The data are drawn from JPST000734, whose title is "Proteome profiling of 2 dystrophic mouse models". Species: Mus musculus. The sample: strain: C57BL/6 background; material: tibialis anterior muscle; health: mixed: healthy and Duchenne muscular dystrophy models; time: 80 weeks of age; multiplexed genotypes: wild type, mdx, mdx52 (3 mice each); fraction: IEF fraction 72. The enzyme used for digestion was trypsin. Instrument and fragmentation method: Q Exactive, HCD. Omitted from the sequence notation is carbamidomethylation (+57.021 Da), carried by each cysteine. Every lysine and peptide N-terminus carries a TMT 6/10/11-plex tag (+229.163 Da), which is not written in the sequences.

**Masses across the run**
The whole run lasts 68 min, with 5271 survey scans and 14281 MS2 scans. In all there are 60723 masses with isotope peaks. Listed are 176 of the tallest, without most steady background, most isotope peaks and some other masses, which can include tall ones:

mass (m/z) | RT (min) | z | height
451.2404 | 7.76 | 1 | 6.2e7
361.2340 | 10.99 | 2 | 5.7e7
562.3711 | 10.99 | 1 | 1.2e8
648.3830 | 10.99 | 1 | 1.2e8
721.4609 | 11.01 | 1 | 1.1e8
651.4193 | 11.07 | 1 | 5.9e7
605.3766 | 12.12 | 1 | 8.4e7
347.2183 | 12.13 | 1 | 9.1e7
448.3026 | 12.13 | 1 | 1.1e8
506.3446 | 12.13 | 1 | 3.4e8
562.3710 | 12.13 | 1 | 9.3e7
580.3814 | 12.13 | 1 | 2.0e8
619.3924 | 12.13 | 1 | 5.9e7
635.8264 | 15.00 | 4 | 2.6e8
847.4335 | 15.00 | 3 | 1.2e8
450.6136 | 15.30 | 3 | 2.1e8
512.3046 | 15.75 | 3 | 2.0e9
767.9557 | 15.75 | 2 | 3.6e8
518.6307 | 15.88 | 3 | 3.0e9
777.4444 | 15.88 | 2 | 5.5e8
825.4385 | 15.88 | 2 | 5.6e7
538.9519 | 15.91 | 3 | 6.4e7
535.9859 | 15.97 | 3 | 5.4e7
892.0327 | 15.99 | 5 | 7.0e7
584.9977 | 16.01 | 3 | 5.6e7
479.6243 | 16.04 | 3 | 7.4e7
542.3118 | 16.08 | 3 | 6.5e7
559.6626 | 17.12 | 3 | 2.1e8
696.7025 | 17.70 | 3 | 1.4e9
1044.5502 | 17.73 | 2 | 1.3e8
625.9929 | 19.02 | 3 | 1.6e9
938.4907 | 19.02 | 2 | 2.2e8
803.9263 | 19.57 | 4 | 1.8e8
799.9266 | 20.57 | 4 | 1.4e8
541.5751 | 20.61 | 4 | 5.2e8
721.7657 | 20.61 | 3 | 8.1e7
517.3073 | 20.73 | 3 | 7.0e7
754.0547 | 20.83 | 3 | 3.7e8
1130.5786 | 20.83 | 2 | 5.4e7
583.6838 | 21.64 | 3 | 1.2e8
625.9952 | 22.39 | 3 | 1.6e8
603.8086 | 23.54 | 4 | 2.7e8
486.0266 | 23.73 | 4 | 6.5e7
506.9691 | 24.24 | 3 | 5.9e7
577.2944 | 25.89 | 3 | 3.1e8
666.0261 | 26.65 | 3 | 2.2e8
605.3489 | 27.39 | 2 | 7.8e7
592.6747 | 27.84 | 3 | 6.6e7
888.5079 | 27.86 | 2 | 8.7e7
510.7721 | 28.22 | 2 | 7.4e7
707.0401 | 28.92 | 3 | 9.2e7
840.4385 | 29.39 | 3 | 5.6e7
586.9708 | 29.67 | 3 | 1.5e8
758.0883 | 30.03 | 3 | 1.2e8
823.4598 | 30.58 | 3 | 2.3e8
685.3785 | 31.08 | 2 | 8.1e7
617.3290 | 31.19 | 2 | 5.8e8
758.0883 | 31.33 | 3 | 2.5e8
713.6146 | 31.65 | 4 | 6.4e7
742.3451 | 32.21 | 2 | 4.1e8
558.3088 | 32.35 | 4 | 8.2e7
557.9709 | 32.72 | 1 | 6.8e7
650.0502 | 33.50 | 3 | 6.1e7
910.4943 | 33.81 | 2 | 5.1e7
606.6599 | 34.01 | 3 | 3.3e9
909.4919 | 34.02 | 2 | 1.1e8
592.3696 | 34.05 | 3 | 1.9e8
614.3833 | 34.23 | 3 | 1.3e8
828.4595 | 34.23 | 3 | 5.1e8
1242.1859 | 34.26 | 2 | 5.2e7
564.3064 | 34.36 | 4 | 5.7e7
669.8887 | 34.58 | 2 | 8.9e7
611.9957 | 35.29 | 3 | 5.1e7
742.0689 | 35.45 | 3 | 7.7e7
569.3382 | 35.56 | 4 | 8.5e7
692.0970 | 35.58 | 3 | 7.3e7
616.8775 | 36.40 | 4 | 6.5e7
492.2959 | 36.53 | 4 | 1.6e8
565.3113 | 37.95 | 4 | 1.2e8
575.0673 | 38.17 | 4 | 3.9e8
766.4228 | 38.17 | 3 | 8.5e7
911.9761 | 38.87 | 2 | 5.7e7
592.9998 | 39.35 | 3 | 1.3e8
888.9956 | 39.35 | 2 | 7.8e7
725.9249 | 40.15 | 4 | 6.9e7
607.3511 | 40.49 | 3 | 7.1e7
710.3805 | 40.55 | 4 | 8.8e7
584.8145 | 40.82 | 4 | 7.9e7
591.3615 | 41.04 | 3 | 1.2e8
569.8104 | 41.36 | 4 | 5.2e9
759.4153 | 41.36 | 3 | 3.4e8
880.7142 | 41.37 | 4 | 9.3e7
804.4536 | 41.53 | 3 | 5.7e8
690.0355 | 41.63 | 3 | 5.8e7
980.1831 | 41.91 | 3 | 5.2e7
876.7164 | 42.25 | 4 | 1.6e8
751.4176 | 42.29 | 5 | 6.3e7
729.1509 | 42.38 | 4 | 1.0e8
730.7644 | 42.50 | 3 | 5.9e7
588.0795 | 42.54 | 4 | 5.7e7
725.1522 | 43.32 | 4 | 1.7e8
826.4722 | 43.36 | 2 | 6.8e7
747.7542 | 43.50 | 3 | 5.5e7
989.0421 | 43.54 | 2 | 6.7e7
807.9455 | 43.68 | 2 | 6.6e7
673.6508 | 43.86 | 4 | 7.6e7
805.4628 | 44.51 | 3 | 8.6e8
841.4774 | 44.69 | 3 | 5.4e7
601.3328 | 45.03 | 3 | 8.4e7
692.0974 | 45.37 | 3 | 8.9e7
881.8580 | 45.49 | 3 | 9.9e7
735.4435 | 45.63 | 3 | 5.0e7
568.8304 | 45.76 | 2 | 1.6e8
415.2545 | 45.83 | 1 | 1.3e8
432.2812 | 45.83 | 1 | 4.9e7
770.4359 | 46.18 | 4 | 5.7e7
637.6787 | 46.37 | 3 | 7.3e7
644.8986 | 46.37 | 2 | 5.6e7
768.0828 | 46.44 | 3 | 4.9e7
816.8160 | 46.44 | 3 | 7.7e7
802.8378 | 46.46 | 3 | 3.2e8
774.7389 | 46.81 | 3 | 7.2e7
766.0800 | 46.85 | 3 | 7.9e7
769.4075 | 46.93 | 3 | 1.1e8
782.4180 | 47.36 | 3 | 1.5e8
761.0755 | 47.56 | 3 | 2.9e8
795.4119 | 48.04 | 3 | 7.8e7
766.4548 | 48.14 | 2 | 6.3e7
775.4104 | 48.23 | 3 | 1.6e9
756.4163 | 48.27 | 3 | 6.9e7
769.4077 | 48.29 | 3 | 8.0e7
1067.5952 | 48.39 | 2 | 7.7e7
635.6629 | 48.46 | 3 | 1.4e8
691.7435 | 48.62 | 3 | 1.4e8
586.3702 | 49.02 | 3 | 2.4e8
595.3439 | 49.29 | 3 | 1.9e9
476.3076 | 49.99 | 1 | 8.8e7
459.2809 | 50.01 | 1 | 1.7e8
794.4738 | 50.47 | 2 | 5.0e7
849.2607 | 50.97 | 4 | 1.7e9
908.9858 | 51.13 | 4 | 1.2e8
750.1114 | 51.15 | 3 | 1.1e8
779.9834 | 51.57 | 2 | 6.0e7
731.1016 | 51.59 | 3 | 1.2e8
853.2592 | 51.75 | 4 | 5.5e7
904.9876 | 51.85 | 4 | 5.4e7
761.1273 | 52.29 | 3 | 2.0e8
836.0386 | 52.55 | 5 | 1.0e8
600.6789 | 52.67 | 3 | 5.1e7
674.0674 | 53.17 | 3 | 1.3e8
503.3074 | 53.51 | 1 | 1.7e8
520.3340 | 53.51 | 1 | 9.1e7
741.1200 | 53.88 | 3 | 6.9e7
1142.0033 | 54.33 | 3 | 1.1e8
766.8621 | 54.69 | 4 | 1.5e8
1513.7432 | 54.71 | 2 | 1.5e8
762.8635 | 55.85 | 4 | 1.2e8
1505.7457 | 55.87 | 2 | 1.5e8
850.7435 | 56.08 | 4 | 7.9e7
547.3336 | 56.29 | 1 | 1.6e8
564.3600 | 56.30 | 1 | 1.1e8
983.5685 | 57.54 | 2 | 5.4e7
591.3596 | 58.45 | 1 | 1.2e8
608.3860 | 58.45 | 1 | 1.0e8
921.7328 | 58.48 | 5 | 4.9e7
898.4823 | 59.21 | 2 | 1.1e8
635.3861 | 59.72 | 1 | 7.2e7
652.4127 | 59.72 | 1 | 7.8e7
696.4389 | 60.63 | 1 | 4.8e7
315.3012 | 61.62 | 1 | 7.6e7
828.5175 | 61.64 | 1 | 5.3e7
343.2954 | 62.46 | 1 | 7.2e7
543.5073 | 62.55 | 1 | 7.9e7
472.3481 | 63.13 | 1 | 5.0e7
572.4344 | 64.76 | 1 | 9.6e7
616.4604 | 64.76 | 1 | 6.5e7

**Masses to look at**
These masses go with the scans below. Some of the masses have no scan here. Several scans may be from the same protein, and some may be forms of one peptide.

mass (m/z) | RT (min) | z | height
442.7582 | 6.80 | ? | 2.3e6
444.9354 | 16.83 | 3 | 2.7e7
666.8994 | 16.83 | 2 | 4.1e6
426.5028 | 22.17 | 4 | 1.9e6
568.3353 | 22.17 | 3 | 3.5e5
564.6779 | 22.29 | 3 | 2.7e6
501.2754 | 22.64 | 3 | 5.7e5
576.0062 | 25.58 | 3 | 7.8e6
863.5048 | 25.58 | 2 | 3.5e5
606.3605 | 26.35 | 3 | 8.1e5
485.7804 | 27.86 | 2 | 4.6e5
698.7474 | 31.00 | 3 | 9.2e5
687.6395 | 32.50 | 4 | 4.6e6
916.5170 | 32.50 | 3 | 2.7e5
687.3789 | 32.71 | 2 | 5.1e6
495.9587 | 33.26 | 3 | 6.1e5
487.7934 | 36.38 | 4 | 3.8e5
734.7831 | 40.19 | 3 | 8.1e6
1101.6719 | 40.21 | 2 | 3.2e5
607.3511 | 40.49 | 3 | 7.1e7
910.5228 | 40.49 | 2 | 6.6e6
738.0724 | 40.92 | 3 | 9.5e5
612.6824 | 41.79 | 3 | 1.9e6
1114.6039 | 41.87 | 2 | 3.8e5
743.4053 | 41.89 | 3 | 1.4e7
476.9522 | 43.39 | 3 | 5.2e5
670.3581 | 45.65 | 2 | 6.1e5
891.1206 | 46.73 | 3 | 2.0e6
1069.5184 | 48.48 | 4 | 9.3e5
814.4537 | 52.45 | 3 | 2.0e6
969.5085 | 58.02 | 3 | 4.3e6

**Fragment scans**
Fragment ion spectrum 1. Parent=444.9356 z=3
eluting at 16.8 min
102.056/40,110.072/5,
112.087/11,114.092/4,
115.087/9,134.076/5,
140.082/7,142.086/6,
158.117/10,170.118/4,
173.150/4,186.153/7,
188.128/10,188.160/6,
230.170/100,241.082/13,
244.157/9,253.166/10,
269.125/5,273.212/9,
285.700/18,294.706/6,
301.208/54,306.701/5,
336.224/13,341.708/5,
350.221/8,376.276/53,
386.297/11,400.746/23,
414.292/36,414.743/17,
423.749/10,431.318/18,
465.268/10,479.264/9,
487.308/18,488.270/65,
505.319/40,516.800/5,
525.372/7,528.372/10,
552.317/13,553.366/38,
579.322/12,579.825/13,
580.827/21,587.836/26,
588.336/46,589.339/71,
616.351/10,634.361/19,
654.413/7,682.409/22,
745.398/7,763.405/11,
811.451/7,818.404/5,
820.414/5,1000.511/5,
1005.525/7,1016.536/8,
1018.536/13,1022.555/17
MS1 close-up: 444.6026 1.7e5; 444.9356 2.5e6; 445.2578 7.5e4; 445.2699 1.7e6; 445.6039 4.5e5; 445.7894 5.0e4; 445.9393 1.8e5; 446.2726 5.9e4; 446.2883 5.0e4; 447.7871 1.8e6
Candidate: ALREEEK
Confidence: high
Other possibilities: none found
Ions assigned: 376.28 y1+ | 505.32 y2+ | 253.17 y2++ | 634.36 y3+ | 763.41 y4+ | 516.80 y6++ | 301.21 b1+ | 414.29 b2+ | 285.70 b3++ | 350.22 b4++ | 414.74 b5++ | 479.26 b6++ | 487.31 y2-H2O+ | 244.16 y2-H2O++ | 616.35 y3-H2O+ | 745.40 y4-H2O+ | 553.37 b3-NH3+ | 682.41 b4-NH3+ | 341.71 b4-NH3++ | 811.45 b5-NH3+ | 273.21 a1+ | 386.30 a2+ | 102.06 imm E | 112.09 imm R-NH3 | 230.17 cleaved tag

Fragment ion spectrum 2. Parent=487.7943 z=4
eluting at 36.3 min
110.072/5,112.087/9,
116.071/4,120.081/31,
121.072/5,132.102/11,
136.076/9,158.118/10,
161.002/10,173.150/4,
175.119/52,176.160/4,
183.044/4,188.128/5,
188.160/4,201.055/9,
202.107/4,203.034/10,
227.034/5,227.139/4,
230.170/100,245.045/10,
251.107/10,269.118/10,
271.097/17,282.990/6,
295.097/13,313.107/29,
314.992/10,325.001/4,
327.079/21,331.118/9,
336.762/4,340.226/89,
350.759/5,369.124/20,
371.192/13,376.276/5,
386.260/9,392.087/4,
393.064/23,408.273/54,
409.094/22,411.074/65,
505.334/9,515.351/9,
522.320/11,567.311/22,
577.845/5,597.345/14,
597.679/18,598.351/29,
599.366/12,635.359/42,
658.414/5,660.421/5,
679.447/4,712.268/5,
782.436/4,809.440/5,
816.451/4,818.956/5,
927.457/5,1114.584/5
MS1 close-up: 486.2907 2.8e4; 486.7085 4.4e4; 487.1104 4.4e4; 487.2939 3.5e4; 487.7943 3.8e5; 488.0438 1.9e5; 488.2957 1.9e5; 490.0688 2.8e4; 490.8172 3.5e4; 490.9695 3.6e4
Candidate: LKDID[-18.0106]EDFKR
Confidence: low
Other possibilities: LKDIDED[-18.0106]FKR, very low; LKDIDE[-18.0106]DFKR, very low
Ions assigned, taking the likeliest candidate: 175.12 y1+ | 679.45 y3+ | 340.23 y3++ | 567.31 y7++ | 350.76 b2++ | 408.27 b3++ | 577.85 b6++ | 635.36 b7++ | 515.35 y2-NH3+ | 112.09 imm R-NH3 | 120.08 imm F | 230.17 cleaved tag

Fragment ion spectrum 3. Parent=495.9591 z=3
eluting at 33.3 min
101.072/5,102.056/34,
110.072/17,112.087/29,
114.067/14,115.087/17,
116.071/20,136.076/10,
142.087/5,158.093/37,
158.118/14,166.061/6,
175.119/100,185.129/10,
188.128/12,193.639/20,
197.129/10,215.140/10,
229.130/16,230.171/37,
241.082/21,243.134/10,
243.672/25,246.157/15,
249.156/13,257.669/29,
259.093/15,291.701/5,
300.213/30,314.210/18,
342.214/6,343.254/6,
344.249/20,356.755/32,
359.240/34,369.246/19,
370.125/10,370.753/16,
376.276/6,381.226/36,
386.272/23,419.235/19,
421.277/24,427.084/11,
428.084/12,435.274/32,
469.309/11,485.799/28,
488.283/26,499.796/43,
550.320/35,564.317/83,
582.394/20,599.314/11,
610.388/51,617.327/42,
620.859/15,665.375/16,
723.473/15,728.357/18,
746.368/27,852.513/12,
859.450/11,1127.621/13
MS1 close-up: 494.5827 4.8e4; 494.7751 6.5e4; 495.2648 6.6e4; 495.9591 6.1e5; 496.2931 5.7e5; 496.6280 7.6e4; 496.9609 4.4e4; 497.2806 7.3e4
Candidate: RQLLEEELAR
Confidence: high
Other possibilities: none found
Ions assigned: 175.12 y1+ | 246.16 y2+ | 359.24 y3+ | 488.28 y4+ | 617.33 y5+ | 746.37 y6+ | 859.45 y7+ | 386.27 b1+ | 193.64 b1++ | 257.67 b2++ | 314.21 b3++ | 370.75 b4++ | 435.27 b5++ | 499.80 b6++ | 1127.62 b7+ | 564.32 b7++ | 620.86 b8++ | 158.09 y1-NH3+ | 229.13 y2-NH3+ | 342.21 y3-NH3+ | 599.31 y5-H2O+ | 728.36 y6-H2O+ | 249.16 b2-NH3++ | 610.39 b3-NH3+ | 723.47 b4-NH3+ | 852.51 b5-NH3+ | 185.13 LA internal | 215.14 LE-CO internal | 241.08 EE-H2O internal | 243.13 LE internal | 259.09 EE internal | 101.07 imm Q | 102.06 imm E | 112.09 imm R-NH3 | 230.17 cleaved tag

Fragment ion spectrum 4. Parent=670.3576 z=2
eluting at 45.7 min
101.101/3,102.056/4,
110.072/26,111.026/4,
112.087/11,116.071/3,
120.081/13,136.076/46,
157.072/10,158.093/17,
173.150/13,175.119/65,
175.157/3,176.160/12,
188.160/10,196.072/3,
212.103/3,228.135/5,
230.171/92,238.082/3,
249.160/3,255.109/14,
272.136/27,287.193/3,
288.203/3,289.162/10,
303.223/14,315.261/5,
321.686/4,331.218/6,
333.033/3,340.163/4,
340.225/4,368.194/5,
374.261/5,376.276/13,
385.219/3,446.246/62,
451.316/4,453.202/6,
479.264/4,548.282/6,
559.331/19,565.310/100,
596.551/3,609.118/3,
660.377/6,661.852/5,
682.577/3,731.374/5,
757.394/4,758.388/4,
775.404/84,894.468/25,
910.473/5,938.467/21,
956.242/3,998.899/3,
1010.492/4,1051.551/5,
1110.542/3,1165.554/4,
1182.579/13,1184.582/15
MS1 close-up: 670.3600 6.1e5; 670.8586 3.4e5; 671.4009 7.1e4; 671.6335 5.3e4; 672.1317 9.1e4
Candidate: TDLTDYLNR
Confidence: high
Other possibilities: none found
Ions assigned: 175.12 y1+ | 289.16 y2+ | 565.31 y4+ | 894.47 y7+ | 331.22 b1+ | 446.25 b2+ | 559.33 b3+ | 660.38 b4+ | 775.40 b5+ | 938.47 b6+ | 1051.55 b7+ | 158.09 y1-NH3+ | 272.14 y2-NH3+ | 385.22 y3-NH3+ | 548.28 y4-NH3+ | 757.39 b5-H2O+ | 303.22 a1+ | 910.47 a6+ | 228.14 LN internal | 112.09 imm R-NH3 | 136.08 imm Y | 230.17 cleaved tag

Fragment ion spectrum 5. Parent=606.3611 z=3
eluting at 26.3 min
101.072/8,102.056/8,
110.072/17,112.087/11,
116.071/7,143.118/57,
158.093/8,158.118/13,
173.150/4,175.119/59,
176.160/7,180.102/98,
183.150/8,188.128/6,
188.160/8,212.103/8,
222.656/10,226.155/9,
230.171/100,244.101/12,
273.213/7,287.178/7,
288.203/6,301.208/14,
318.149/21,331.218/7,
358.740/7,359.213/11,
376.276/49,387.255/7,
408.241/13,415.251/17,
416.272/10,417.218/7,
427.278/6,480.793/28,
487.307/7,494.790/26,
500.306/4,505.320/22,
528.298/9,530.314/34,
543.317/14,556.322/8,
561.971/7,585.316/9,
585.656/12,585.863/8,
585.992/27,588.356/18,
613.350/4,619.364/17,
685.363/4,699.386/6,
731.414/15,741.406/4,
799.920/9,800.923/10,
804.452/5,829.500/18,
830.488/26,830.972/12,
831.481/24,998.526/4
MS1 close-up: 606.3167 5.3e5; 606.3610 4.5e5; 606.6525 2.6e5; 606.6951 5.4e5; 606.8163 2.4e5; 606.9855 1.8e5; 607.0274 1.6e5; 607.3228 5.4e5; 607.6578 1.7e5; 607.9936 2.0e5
Candidate: EKE[+14.0157]EPLNEK
Confidence: low
Other possibilities: EKEE[+14.0157]PLNEK, low
Ions assigned, taking the likeliest candidate: 376.28 y1+ | 505.32 y2+ | 619.36 y3+ | 829.50 y5+ | 415.25 y5++ | 359.21 b1+ | 358.74 b2++ | 494.79 b4++ | 543.32 b5++ | 487.31 y2-H2O+ | 331.22 a1+ | 102.06 imm E | 230.17 cleaved tag

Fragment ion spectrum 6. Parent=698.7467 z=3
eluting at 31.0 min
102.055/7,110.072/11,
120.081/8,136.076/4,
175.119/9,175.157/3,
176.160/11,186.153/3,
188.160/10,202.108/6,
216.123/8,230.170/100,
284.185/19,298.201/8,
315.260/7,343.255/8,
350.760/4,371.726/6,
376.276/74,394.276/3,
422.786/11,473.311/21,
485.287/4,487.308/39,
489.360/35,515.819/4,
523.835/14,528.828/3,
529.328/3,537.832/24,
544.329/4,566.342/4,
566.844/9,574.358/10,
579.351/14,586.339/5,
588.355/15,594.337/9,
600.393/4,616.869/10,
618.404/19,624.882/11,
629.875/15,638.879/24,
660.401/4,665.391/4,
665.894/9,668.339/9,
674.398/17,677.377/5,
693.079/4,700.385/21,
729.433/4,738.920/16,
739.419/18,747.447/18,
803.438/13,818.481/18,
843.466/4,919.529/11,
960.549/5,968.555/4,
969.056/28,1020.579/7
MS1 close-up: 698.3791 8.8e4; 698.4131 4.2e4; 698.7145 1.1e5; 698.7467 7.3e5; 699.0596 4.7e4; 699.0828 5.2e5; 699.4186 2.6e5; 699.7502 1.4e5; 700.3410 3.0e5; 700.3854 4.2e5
Candidate: LKSGETTTAEEIK
Confidence: high
Other possibilities: none found
Ions assigned: 376.28 y1+ | 489.36 y2+ | 618.40 y3+ | 747.45 y4+ | 818.48 y5+ | 919.53 y6+ | 1020.58 y7+ | 343.26 b1+ | 350.76 b2++ | 394.28 b3++ | 422.79 b4++ | 487.31 b5++ | 537.83 b6++ | 588.36 b7++ | 638.88 b8++ | 674.40 b9++ | 738.92 b10++ | 803.44 b11++ | 600.39 y3-H2O+ | 729.43 y4-H2O+ | 528.83 b6-H2O++ | 579.35 b7-H2O++ | 629.88 b8-H2O++ | 665.39 b9-H2O++ | 315.26 a1+ | 102.06 imm E | 230.17 cleaved tag | 529.33 b6-H2O++ M+1 | 739.42 b10++ M+1

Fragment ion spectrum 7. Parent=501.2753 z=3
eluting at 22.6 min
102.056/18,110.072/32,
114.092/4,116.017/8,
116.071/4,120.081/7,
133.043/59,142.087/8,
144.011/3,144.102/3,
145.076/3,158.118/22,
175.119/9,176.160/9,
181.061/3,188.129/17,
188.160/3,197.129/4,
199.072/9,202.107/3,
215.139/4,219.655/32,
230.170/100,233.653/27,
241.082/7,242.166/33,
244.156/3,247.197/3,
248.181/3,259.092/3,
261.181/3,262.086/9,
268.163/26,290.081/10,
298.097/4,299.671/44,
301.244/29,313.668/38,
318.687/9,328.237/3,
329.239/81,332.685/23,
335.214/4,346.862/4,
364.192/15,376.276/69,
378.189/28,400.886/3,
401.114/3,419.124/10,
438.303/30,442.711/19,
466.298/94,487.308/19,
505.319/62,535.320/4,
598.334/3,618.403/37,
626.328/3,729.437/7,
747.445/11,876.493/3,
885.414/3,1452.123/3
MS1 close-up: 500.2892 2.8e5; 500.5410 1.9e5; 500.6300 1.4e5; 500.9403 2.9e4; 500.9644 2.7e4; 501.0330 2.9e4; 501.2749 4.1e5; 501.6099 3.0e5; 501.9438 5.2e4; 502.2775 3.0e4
Candidate: VHCEELEK
Confidence: high
Other possibilities: none found
Ions assigned: 376.28 y1+ | 505.32 y2+ | 618.40 y3+ | 747.45 y4+ | 876.49 y5+ | 329.24 b1+ | 466.30 b2+ | 233.65 b2++ | 626.33 b3+ | 313.67 b3++ | 378.19 b4++ | 442.71 b5++ | 487.31 y2-H2O+ | 244.16 y2-H2O++ | 729.44 y4-H2O+ | 301.24 a1+ | 438.30 a2+ | 598.33 a3+ | 241.08 EE-H2O internal | 259.09 EE internal | 262.09 CE-CO internal | 290.08 CE internal | 298.10 HC internal | 401.11 CEE-H2O internal | 419.12 CEE internal | 102.06 imm E | 110.07 imm H | 133.04 imm C(cam) | 230.17 cleaved tag

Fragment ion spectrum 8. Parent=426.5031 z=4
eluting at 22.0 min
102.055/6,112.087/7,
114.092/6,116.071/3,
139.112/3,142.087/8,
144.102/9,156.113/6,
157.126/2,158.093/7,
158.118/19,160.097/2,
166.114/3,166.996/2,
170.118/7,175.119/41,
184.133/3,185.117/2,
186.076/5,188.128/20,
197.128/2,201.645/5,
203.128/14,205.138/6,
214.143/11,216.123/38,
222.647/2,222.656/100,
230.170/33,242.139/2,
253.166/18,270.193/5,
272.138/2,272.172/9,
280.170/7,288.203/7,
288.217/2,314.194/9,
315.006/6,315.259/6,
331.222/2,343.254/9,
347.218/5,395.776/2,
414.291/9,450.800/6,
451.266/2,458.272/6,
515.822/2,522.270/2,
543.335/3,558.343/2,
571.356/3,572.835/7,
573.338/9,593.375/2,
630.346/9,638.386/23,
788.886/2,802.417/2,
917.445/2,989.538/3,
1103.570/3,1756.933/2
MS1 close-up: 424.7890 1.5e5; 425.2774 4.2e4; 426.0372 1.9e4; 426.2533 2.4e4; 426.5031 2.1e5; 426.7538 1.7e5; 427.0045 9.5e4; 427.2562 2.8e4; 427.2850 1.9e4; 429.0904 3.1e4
Candidate: IAEKEDDLRR
Confidence: high
Other possibilities: none found
Ions assigned: 175.12 y1+ | 331.22 y2+ | 166.11 y2++ | 222.66 y3++ | 280.17 y4++ | 343.25 b1+ | 414.29 b2+ | 543.34 b3+ | 450.80 b4++ | 572.84 b6++ | 630.35 b7++ | 158.09 y1-NH3+ | 314.19 y2-NH3+ | 214.14 y3-NH3++ | 315.26 a1+ | 270.19 LR internal | 558.34 AEK internal | 102.06 imm E | 112.09 imm R-NH3 | 230.17 cleaved tag | 573.34 b6++ M+1

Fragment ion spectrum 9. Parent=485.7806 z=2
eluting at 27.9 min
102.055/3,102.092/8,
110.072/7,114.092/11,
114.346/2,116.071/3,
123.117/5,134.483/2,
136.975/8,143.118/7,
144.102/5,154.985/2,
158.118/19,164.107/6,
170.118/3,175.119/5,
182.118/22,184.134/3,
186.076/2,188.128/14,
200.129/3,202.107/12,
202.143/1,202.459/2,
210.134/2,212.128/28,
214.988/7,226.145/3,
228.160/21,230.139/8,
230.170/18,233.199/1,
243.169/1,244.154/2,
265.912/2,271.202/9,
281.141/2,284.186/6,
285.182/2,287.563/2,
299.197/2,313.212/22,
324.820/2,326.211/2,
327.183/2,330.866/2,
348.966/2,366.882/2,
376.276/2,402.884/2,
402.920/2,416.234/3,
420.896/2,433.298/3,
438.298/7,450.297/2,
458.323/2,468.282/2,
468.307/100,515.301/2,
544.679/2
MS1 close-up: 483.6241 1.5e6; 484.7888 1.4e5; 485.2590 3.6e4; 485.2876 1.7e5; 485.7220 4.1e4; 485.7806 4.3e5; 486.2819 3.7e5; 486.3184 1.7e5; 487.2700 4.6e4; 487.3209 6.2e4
Candidate: no reliable match

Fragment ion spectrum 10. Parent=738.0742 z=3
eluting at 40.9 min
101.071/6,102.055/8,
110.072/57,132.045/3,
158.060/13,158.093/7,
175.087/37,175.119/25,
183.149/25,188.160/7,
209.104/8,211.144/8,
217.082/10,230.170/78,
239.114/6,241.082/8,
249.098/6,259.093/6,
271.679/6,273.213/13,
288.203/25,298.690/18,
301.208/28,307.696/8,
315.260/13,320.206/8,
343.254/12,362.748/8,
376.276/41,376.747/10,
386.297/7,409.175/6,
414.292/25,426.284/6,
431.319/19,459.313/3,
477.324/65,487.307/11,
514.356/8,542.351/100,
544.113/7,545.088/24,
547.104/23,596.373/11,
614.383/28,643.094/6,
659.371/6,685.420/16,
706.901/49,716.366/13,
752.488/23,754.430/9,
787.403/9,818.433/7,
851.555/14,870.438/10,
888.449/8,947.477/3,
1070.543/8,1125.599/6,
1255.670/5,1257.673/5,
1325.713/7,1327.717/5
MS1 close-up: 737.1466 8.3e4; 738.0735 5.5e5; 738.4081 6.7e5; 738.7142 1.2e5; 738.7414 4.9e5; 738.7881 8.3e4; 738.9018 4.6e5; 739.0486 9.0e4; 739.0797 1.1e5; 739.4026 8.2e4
Candidate: ALQPIVSEEEW[+15.9949]AHTK
Confidence: fairly high
Other possibilities: none found
Ions assigned: 376.28 y1+ | 477.32 y2+ | 614.38 y3+ | 307.70 y3++ | 685.42 y4+ | 787.40 y11++ | 301.21 b1+ | 414.29 b2+ | 542.35 b3+ | 752.49 b5+ | 851.56 b6+ | 1325.71 b10+ | 459.31 y2-H2O+ | 596.37 y3-H2O+ | 298.69 y3-H2O++ | 273.21 a1+ | 386.30 a2+ | 514.36 a3+ | 183.15 PI-CO internal | 209.10 AH internal | 211.14 PI internal | 217.08 SE internal | 239.11 HT internal | 241.08 EE-H2O internal | 259.09 EE internal | 101.07 imm Q | 102.06 imm E | 110.07 imm H | 230.17 cleaved tag

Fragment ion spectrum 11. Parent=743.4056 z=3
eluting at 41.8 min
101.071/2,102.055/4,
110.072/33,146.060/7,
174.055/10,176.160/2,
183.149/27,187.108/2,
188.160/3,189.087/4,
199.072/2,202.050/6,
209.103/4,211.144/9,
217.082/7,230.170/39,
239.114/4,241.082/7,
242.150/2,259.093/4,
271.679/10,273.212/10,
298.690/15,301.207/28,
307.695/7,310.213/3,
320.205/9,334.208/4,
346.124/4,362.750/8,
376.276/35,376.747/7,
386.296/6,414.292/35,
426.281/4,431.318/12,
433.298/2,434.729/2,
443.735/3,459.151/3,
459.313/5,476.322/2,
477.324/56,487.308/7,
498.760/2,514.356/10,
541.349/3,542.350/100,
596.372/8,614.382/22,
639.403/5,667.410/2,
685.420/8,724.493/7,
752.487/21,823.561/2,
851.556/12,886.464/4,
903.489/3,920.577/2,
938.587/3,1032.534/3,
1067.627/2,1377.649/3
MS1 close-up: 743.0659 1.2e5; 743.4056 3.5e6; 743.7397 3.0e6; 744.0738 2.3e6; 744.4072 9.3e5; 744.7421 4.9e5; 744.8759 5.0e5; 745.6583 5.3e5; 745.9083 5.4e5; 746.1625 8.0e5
Compared with scan 10, this peptide measures about 15.99 Da heavier. Recurring here: scan 10's b3+, b5+, b6+, y1+, y2+, y3+, y3++ and y4+.
Candidate: ALQPIVSEEEW[+31.9898]AHTK
Confidence: fairly high
Other possibilities: none found
Ions assigned: 376.28 y1+ | 477.32 y2+ | 614.38 y3+ | 307.70 y3++ | 685.42 y4+ | 903.49 y5+ | 1032.53 y6+ | 1377.65 y9+ | 301.21 b1+ | 414.29 b2+ | 542.35 b3+ | 639.40 b4+ | 752.49 b5+ | 851.56 b6+ | 938.59 b7+ | 1067.63 b8+ | 459.31 y2-H2O+ | 596.37 y3-H2O+ | 298.69 y3-H2O++ | 667.41 y4-H2O+ | 334.21 y4-H2O++ | 886.46 y5-NH3+ | 443.74 y5-NH3++ | 920.58 b7-H2O+ | 273.21 a1+ | 386.30 a2+ | 514.36 a3+ | 724.49 a5+ | 823.56 a6+ | 183.15 PI-CO internal | 187.11 VS internal | 189.09 SE-CO internal | 199.07 SE-H2O internal | 209.10 AH internal | 211.14 PI internal | 217.08 SE internal | 239.11 HT internal | 241.08 EE-H2O internal | 242.15 LQ internal | 259.09 EE internal | 310.21 PIV internal | 346.12 SEE internal | 101.07 imm Q | 102.06 imm E | 110.07 imm H | 230.17 cleaved tag

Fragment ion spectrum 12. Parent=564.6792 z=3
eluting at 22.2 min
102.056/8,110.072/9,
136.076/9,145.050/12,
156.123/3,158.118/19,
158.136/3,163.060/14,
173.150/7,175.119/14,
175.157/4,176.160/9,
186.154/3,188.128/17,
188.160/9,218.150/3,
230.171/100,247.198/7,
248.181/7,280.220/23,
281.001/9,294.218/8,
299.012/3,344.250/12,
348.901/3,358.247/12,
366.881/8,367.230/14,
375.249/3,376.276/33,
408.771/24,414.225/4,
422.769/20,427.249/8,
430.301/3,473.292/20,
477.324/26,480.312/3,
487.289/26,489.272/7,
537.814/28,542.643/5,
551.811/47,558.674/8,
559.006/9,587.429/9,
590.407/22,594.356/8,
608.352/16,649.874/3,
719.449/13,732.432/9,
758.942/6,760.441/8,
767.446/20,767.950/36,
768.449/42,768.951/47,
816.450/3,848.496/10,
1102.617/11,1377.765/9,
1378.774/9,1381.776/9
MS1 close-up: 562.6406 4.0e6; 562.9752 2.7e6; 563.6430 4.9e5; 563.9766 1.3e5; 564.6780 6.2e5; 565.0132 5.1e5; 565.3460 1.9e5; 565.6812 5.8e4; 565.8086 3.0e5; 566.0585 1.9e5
Candidate: KQEEELTK
Confidence: high
Other possibilities: none found
Ions assigned: 376.28 y1+ | 477.32 y2+ | 590.41 y3+ | 719.45 y4+ | 848.50 y5+ | 489.27 y6++ | 587.43 b1+ | 294.22 b1++ | 358.25 b2++ | 422.77 b3++ | 487.29 b4++ | 1102.62 b5+ | 551.81 b5++ | 608.35 b6++ | 649.87 b7-H2O++ | 558.67 precursor-H2O+++ | 559.01 precursor-NH3+++ | 102.06 imm E | 230.17 cleaved tag

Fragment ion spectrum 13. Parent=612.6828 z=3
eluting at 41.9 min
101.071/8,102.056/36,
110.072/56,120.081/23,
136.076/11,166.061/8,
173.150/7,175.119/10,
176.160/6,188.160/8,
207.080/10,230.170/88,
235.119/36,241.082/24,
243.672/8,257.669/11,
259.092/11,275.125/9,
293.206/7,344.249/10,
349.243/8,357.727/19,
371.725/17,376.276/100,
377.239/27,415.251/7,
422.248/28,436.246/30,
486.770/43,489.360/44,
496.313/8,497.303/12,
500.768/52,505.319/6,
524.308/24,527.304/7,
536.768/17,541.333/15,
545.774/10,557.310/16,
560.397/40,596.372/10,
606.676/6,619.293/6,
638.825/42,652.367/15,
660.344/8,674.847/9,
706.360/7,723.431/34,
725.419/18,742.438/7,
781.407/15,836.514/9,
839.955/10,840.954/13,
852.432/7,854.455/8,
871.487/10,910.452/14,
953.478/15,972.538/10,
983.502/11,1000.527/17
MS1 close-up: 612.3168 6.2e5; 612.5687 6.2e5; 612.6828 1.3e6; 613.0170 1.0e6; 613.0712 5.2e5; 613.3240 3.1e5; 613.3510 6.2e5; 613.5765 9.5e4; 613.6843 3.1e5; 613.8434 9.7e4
Candidate: RQVEEEIM[+31.9898]ALK
Confidence: fairly high
Other possibilities: none found
Ions assigned: 376.28 y1+ | 489.36 y2+ | 560.40 y3+ | 723.43 y4+ | 836.51 y5+ | 257.67 b2++ | 742.44 b4+ | 371.73 b4++ | 871.49 b5+ | 436.25 b5++ | 1000.53 b6+ | 500.77 b6++ | 557.31 b7++ | 638.83 b8++ | 497.30 b2-NH3+ | 596.37 b3-NH3+ | 725.42 b4-NH3+ | 854.46 b5-NH3+ | 983.50 b6-NH3+ | 972.54 a6+ | 606.68 precursor-H2O+++ | 241.08 EE-H2O internal | 259.09 EE internal | 101.07 imm Q | 102.06 imm E | 230.17 cleaved tag

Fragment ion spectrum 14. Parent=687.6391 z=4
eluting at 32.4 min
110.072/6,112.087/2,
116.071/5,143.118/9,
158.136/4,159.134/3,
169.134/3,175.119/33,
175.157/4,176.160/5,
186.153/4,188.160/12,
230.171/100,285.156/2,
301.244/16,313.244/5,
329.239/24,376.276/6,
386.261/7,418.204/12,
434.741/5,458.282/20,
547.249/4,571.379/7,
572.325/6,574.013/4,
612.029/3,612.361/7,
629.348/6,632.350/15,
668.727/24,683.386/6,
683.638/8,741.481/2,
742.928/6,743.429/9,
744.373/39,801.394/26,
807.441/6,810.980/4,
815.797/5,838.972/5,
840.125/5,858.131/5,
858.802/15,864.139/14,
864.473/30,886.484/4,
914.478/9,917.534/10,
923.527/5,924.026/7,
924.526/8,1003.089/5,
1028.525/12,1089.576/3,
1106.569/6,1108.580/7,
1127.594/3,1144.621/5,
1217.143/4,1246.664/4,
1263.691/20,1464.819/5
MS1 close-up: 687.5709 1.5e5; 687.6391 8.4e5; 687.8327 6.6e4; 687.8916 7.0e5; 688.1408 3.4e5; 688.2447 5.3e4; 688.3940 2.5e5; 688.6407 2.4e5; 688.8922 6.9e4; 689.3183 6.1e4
Candidate: VENGDGINVKPVYKENER
Confidence: fairly high
Other possibilities: VENGDGLNVKPVYKENER, very low
Ions assigned, taking the likeliest candidate: 175.12 y1+ | 418.20 y3+ | 547.25 y4+ | 1263.69 y8+ | 632.35 y8++ | 810.98 y9++ | 574.01 y10+++ | 917.53 y11++ | 612.03 y11+++ | 668.73 y13+++ | 329.24 b1+ | 458.28 b2+ | 572.33 b3+ | 629.35 b4+ | 744.37 b5+ | 801.39 b6+ | 914.48 b7+ | 1028.53 b8+ | 1127.59 b9+ | 742.93 b10++ | 1246.66 y8-NH3+ | 301.24 a1+ | 886.48 a7+ | 683.39 precursor-NH3++++ | 285.16 GIN internal | 571.38 NVK internal | 112.09 imm R-NH3 | 230.17 cleaved tag | 612.36 y11+++ M+1 | 683.64 precursor-NH3++++ M+1 | 743.43 b10++ M+1

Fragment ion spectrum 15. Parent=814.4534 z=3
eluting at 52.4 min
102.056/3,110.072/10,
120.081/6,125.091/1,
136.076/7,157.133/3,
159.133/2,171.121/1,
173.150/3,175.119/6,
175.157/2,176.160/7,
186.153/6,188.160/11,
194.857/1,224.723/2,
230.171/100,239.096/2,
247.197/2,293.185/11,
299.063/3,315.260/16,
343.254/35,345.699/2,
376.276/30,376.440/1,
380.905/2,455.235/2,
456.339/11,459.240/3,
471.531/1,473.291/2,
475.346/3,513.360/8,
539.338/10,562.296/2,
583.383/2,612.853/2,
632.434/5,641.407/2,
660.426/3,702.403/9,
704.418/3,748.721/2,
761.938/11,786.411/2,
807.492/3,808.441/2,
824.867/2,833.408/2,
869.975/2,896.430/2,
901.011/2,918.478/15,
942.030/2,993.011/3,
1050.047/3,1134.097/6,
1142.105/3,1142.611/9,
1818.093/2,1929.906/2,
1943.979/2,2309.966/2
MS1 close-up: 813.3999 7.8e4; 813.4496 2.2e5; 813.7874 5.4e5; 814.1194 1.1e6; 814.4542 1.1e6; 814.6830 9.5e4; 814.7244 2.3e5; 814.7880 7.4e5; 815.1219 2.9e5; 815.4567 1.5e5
Candidate: LLGFFKNEDSEYYK with an M+1 precursor
Confidence: high
Other possibilities: none found
Ions assigned: 376.28 y1+ | 539.34 y2+ | 702.40 y3+ | 918.48 y5+ | 993.01 y12++ | 343.25 b1+ | 456.34 b2+ | 513.36 b3+ | 660.43 b4+ | 807.49 b5+ | 704.42 b8++ | 761.94 b9++ | 869.98 b11++ | 315.26 a1+ | 632.43 a4+ | 808.44 precursor-NH3+++ | 102.06 imm E | 120.08 imm F | 136.08 imm Y | 230.17 cleaved tag

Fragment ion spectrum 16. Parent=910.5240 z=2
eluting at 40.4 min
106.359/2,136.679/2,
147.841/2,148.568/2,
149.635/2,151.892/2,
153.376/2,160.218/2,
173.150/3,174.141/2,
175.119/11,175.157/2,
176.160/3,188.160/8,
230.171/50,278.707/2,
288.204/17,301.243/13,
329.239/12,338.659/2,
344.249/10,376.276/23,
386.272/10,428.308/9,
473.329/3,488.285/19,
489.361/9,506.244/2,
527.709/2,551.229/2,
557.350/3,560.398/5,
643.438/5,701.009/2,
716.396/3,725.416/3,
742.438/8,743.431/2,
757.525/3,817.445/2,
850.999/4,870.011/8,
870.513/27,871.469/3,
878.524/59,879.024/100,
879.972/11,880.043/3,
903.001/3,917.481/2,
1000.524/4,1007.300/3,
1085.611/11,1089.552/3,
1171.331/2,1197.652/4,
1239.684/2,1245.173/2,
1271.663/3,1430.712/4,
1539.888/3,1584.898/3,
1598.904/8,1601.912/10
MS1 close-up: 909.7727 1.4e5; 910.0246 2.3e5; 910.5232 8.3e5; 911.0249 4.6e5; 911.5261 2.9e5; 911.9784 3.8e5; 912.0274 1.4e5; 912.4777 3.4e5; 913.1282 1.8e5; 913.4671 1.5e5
Relative to scan 13, the neutral mass is about 15.99 Da lighter. Shared peaks include that scan's b4+, b6+, y1+, y2+ and y3+.
Candidate: RQVEEEIM[+15.9949]ALK
Confidence: fairly high
Other possibilities: none found
Ions assigned: 376.28 y1+ | 489.36 y2+ | 560.40 y3+ | 386.27 b1+ | 742.44 b4+ | 1000.52 b6+ | 643.44 y4-CH4SO+ | 725.42 b4-NH3+ | 878.52 precursor-CH4SO++ | 230.17 cleaved tag | 879.02 precursor-CH4SO++ M+1

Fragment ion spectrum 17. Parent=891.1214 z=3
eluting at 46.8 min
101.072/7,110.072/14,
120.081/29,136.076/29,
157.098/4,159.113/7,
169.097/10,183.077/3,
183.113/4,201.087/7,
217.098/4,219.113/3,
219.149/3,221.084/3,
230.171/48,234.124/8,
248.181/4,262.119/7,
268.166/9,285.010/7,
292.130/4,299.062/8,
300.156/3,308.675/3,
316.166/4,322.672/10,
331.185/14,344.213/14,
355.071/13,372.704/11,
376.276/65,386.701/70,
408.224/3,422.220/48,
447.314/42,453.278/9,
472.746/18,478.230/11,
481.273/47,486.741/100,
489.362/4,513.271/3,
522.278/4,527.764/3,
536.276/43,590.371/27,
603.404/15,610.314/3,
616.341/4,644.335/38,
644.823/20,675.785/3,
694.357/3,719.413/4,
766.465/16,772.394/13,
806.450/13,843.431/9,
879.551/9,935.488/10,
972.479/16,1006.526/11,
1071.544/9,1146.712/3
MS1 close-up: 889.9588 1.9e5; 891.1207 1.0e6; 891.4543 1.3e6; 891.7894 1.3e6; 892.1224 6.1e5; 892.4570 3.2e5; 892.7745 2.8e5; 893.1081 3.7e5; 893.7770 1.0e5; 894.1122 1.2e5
Candidate: NHYQAEVFSVNFAESEE[+14.0157]AK
Confidence: fairly high
Other possibilities: none found
Ions assigned: 376.28 y1+ | 447.31 y2+ | 590.37 y3+ | 719.41 y4+ | 806.45 y5+ | 935.49 y6+ | 1006.53 y7+ | 344.21 b1+ | 481.27 b2+ | 644.34 b3+ | 322.67 b3++ | 772.39 b4+ | 386.70 b4++ | 843.43 b5+ | 422.22 b5++ | 972.48 b6+ | 486.74 b6++ | 1071.54 b7+ | 536.28 b7++ | 478.23 b6-NH3++ | 527.76 b7-NH3++ | 453.28 a2+ | 616.34 a3+ | 183.08 AE-H2O internal | 201.09 AE internal | 219.11 FA internal | 234.12 NF-CO internal | 262.12 NF internal | 292.13 YQ internal | 300.16 AEV internal | 101.07 imm Q | 110.07 imm H | 120.08 imm F | 136.08 imm Y | 230.17 cleaved tag

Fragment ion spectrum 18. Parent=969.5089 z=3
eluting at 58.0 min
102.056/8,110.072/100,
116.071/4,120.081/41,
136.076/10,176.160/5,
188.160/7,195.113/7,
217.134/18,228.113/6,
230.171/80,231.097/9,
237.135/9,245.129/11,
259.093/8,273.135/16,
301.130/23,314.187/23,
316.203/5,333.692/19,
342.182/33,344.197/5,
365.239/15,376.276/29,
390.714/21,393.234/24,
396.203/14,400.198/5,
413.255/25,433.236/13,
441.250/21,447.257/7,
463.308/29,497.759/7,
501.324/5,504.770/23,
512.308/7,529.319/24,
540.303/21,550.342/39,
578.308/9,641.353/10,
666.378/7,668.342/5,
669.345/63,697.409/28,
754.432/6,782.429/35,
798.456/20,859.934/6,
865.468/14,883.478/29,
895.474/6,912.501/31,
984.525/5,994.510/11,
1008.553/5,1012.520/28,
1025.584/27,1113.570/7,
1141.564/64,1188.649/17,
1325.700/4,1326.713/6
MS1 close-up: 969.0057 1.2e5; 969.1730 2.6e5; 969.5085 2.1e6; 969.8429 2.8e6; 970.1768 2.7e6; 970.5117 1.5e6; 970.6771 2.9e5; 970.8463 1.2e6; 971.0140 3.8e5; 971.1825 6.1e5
Candidate: YFEITEEPPFVHYLNTFSSK
Confidence: high
Other possibilities: none found
Ions assigned: 376.28 y1+ | 463.31 y2+ | 550.34 y3+ | 697.41 y4+ | 798.46 y5+ | 912.50 y6+ | 1025.58 y7+ | 1188.65 y8+ | 1325.70 y9+ | 393.23 b1+ | 540.30 b2+ | 669.35 b3+ | 782.43 b4+ | 883.48 b5+ | 1012.52 b6+ | 1141.56 b7+ | 859.93 b12++ | 895.47 y6-NH3+ | 1008.55 y7-NH3+ | 865.47 b5-H2O+ | 994.51 b6-H2O+ | 365.24 a1+ | 512.31 a2+ | 641.35 a3+ | 754.43 a4+ | 984.53 a6+ | 1113.57 a7+ | 195.11 PP internal | 217.13 PF-CO internal | 231.10 TE internal | 237.14 VH internal | 245.13 PF internal | 259.09 EE internal | 273.14 HY-CO internal | 301.13 HY internal | 342.18 PPF internal | 344.20 PFV internal | 400.20 VHY internal | 441.25 PPFV internal | 578.31 PPFVH internal | 102.06 imm E | 110.07 imm H | 120.08 imm F | 136.08 imm Y | 230.17 cleaved tag | 1326.71 y9+ M+1

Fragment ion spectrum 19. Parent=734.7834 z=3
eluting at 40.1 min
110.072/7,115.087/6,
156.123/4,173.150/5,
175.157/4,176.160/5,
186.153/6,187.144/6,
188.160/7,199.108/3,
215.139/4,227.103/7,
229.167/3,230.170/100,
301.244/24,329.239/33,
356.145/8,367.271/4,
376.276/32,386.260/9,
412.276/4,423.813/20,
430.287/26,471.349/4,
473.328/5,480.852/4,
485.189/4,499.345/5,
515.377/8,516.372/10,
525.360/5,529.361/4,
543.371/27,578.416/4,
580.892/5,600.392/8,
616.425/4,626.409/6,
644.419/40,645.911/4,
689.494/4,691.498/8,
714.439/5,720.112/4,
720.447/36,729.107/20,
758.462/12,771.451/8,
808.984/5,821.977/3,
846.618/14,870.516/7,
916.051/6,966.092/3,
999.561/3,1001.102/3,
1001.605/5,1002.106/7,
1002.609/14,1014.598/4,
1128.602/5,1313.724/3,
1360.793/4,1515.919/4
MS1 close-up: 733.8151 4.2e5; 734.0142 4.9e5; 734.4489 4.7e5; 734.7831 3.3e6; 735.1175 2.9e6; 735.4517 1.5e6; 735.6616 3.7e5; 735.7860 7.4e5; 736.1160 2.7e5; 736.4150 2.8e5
Candidate: VTLTPEEEARLKK with an M+1 precursor
Confidence: fairly high
Other possibilities: none found
Ions assigned: 376.28 y1+ | 367.27 y2++ | 846.62 y3+ | 423.81 y3++ | 329.24 b1+ | 430.29 b2+ | 543.37 b3+ | 644.42 b4+ | 870.52 b6+ | 999.56 b7+ | 1128.60 b8+ | 412.28 b2-H2O+ | 525.36 b3-H2O+ | 626.41 b4-H2O+ | 301.24 a1+ | 515.38 a3+ | 616.43 a4+ | 356.15 PEE internal | 485.19 PEEE internal | 230.17 cleaved tag

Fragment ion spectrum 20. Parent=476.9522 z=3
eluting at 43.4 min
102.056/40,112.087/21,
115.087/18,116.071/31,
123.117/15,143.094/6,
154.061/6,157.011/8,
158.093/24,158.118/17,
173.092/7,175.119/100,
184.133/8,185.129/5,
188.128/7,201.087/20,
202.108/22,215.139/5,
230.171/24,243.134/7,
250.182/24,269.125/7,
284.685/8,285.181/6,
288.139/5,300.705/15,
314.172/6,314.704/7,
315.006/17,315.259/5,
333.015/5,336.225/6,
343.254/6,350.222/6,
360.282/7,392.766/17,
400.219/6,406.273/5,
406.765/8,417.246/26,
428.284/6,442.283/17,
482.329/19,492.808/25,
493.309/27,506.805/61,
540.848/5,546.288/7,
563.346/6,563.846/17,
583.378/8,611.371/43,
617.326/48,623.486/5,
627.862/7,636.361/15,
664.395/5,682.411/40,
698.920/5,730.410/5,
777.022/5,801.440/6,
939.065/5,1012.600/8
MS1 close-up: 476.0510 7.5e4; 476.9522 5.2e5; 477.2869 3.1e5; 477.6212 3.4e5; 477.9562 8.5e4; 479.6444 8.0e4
Candidate: LREAIAELER
Confidence: high
Other possibilities: none found
Ions assigned: 175.12 y1+ | 417.25 y3+ | 546.29 y4+ | 617.33 y5+ | 730.41 y6+ | 801.44 y7+ | 343.25 b1+ | 250.18 b2++ | 314.70 b3++ | 350.22 b4++ | 406.77 b5++ | 442.28 b6++ | 1012.60 b7+ | 506.81 b7++ | 563.35 b8++ | 627.86 b9++ | 158.09 y1-NH3+ | 400.22 y3-NH3+ | 482.33 b2-NH3+ | 611.37 b3-NH3+ | 682.41 b4-NH3+ | 315.26 a1+ | 173.09 EA-CO internal | 185.13 AI internal | 201.09 EA internal | 215.14 EL-CO internal | 243.13 EL internal | 314.17 EAI internal | 102.06 imm E | 112.09 imm R-NH3 | 230.17 cleaved tag

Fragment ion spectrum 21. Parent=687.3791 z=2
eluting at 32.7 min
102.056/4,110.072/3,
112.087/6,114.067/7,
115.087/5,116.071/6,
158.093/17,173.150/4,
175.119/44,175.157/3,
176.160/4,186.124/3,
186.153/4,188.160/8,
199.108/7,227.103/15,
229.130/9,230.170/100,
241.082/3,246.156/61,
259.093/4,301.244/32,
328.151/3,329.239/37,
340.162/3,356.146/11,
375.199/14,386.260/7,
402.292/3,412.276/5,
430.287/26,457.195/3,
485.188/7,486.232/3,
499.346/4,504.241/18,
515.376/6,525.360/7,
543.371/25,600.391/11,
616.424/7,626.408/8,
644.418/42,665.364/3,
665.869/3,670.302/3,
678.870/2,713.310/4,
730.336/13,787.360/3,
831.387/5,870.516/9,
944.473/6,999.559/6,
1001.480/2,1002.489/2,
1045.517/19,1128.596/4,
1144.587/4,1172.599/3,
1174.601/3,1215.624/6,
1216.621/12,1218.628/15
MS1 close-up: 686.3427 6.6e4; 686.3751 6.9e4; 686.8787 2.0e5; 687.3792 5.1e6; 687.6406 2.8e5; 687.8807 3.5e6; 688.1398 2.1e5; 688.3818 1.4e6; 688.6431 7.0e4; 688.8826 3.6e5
Candidate: VTLTPEEEAR
Confidence: high
Other possibilities: none found
Ions assigned: 175.12 y1+ | 246.16 y2+ | 375.20 y3+ | 504.24 y4+ | 730.34 y6+ | 831.39 y7+ | 944.47 y8+ | 1045.52 y9+ | 329.24 b1+ | 430.29 b2+ | 543.37 b3+ | 644.42 b4+ | 870.52 b6+ | 999.56 b7+ | 1128.60 b8+ | 158.09 y1-NH3+ | 229.13 y2-NH3+ | 486.23 y4-H2O+ | 713.31 y6-NH3+ | 412.28 b2-H2O+ | 525.36 b3-H2O+ | 626.41 b4-H2O+ | 301.24 a1+ | 402.29 a2+ | 515.38 a3+ | 616.42 a4+ | 678.87 precursor-NH3++ | 199.11 TP internal | 227.10 PE internal | 241.08 EE-H2O internal | 259.09 EE internal | 328.15 TPE internal | 356.15 PEE internal | 457.20 TPEE internal | 485.19 PEEE internal | 102.06 imm E | 112.09 imm R-NH3 | 230.17 cleaved tag

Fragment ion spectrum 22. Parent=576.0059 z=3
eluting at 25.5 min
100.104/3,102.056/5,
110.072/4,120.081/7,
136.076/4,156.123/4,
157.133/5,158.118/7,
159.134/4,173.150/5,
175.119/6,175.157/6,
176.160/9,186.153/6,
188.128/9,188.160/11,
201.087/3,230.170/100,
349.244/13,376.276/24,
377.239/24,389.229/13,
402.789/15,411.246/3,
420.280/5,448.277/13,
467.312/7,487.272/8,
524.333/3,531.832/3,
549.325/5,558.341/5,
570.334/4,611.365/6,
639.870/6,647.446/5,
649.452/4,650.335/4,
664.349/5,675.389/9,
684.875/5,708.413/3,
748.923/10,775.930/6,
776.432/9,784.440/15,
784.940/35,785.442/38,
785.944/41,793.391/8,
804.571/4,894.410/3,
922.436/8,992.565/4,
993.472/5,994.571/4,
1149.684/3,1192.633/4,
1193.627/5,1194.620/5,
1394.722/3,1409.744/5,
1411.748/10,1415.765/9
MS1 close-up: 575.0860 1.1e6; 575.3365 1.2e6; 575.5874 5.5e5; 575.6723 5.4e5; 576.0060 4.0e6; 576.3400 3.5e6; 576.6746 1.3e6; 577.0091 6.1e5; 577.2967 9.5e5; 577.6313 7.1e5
Candidate: FAESEEAKK
Confidence: high
Other possibilities: none found
Ions assigned: 376.28 y1+ | 804.57 y3+ | 402.79 y3++ | 467.31 y4++ | 531.83 y5++ | 1149.68 y6+ | 639.87 y7++ | 675.39 y8++ | 377.24 b1+ | 448.28 b2+ | 664.35 b4+ | 793.39 b5+ | 922.44 b6+ | 993.47 b7+ | 349.24 a1+ | 420.28 a2+ | 549.33 a3+ | 570.33 precursor-NH3+++ | 102.06 imm E | 120.08 imm F | 230.17 cleaved tag

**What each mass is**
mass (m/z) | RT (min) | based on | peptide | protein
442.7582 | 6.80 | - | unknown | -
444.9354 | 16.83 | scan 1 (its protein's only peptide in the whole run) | ALREEEK | Ccdc134 (rests on one peptide)
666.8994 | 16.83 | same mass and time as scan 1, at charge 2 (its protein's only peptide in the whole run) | ALREEEK | Ccdc134 (rests on one peptide)
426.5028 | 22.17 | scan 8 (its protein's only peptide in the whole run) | IAEKEDDLRR | Golga4 (rests on one peptide)
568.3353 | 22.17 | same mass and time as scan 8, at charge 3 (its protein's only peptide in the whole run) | IAEKEDDLRR | Golga4 (rests on one peptide)
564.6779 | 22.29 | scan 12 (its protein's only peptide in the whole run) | KQEEELTK | Ubxn4 (rests on one peptide)
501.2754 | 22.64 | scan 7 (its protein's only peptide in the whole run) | VHCEELEK | Hook1 (rests on one peptide)
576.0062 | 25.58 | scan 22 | FAESEEAKK | Serpina1a (or a close relative)
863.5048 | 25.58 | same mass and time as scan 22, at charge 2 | FAESEEAKK | Serpina1a (or a close relative)
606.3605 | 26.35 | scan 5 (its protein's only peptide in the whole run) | EKE[+14.0157]EPLNEK (site uncertain) | Afg3l2 (rests on one peptide)
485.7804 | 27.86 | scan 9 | unknown | -
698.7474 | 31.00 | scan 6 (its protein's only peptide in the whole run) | LKSGETTTAEEIK | Acsf2 (rests on one peptide)
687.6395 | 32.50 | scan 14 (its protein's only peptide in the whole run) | VENGDGINVKPVYKENER | Cfh (rests on one peptide)
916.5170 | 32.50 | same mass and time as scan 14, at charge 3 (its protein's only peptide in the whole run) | VENGDGINVKPVYKENER | Cfh (rests on one peptide)
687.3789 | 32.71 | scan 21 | VTLTPEEEAR | Ldha
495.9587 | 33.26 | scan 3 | RQLLEEELAR | Plec
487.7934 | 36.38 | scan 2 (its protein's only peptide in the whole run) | LKDID[-18.0106]EDFKR (site uncertain) | Atl2 (rests on one peptide)
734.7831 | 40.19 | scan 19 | VTLTPEEEARLKK with an M+1 precursor | Ldha
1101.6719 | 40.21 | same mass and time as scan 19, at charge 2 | VTLTPEEEARLKK with an M+1 precursor | Ldha
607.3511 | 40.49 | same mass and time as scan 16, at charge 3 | RQVEEEIM[+15.9949]ALK | Plec
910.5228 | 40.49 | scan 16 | RQVEEEIM[+15.9949]ALK | Plec
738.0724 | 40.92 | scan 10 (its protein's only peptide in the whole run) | ALQPIVSEEEW[+15.9949]AHTK | Crat (rests on one peptide)
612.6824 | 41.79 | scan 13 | RQVEEEIM[+31.9898]ALK | Plec
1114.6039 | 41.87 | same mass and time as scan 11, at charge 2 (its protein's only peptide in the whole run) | ALQPIVSEEEW[+31.9898]AHTK | Crat (rests on one peptide)
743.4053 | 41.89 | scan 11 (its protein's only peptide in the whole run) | ALQPIVSEEEW[+31.9898]AHTK | Crat (rests on one peptide)
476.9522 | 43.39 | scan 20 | LREAIAELER | Plec
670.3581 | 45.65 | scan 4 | TDLTDYLNR | Uqcrc1
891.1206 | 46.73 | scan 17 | NHYQAEVFSVNFAESEE[+14.0157]AK | Serpina1a (or a close relative)
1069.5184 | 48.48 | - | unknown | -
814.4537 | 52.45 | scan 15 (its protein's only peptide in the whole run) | LLGFFKNEDSEYYK with an M+1 precursor | Casq2 (rests on one peptide)
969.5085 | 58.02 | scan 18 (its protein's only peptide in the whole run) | YFEITEEPPFVHYLNTFSSK | Coro6 (rests on one peptide)

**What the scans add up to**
- Scans 3, 13, 16 and 20: 3 peptides of Plectin (Plec, Q9QXS1). These scans cover residues 1874-1883, 2066-2076 and 2593-2602 of its 4691 residues.
- Scans 17 and 22: 2 peptides of Alpha-1-antitrypsin 1-1 (Serpina1a, P07758). These scans cover residues 154-173 of its 413 residues. Each could also come from a close relative.
- Scans 19 and 21: 2 peptides of L-lactate dehydrogenase A chain (Ldha, P06151). These scans cover residues 306-318 of its 332 residues.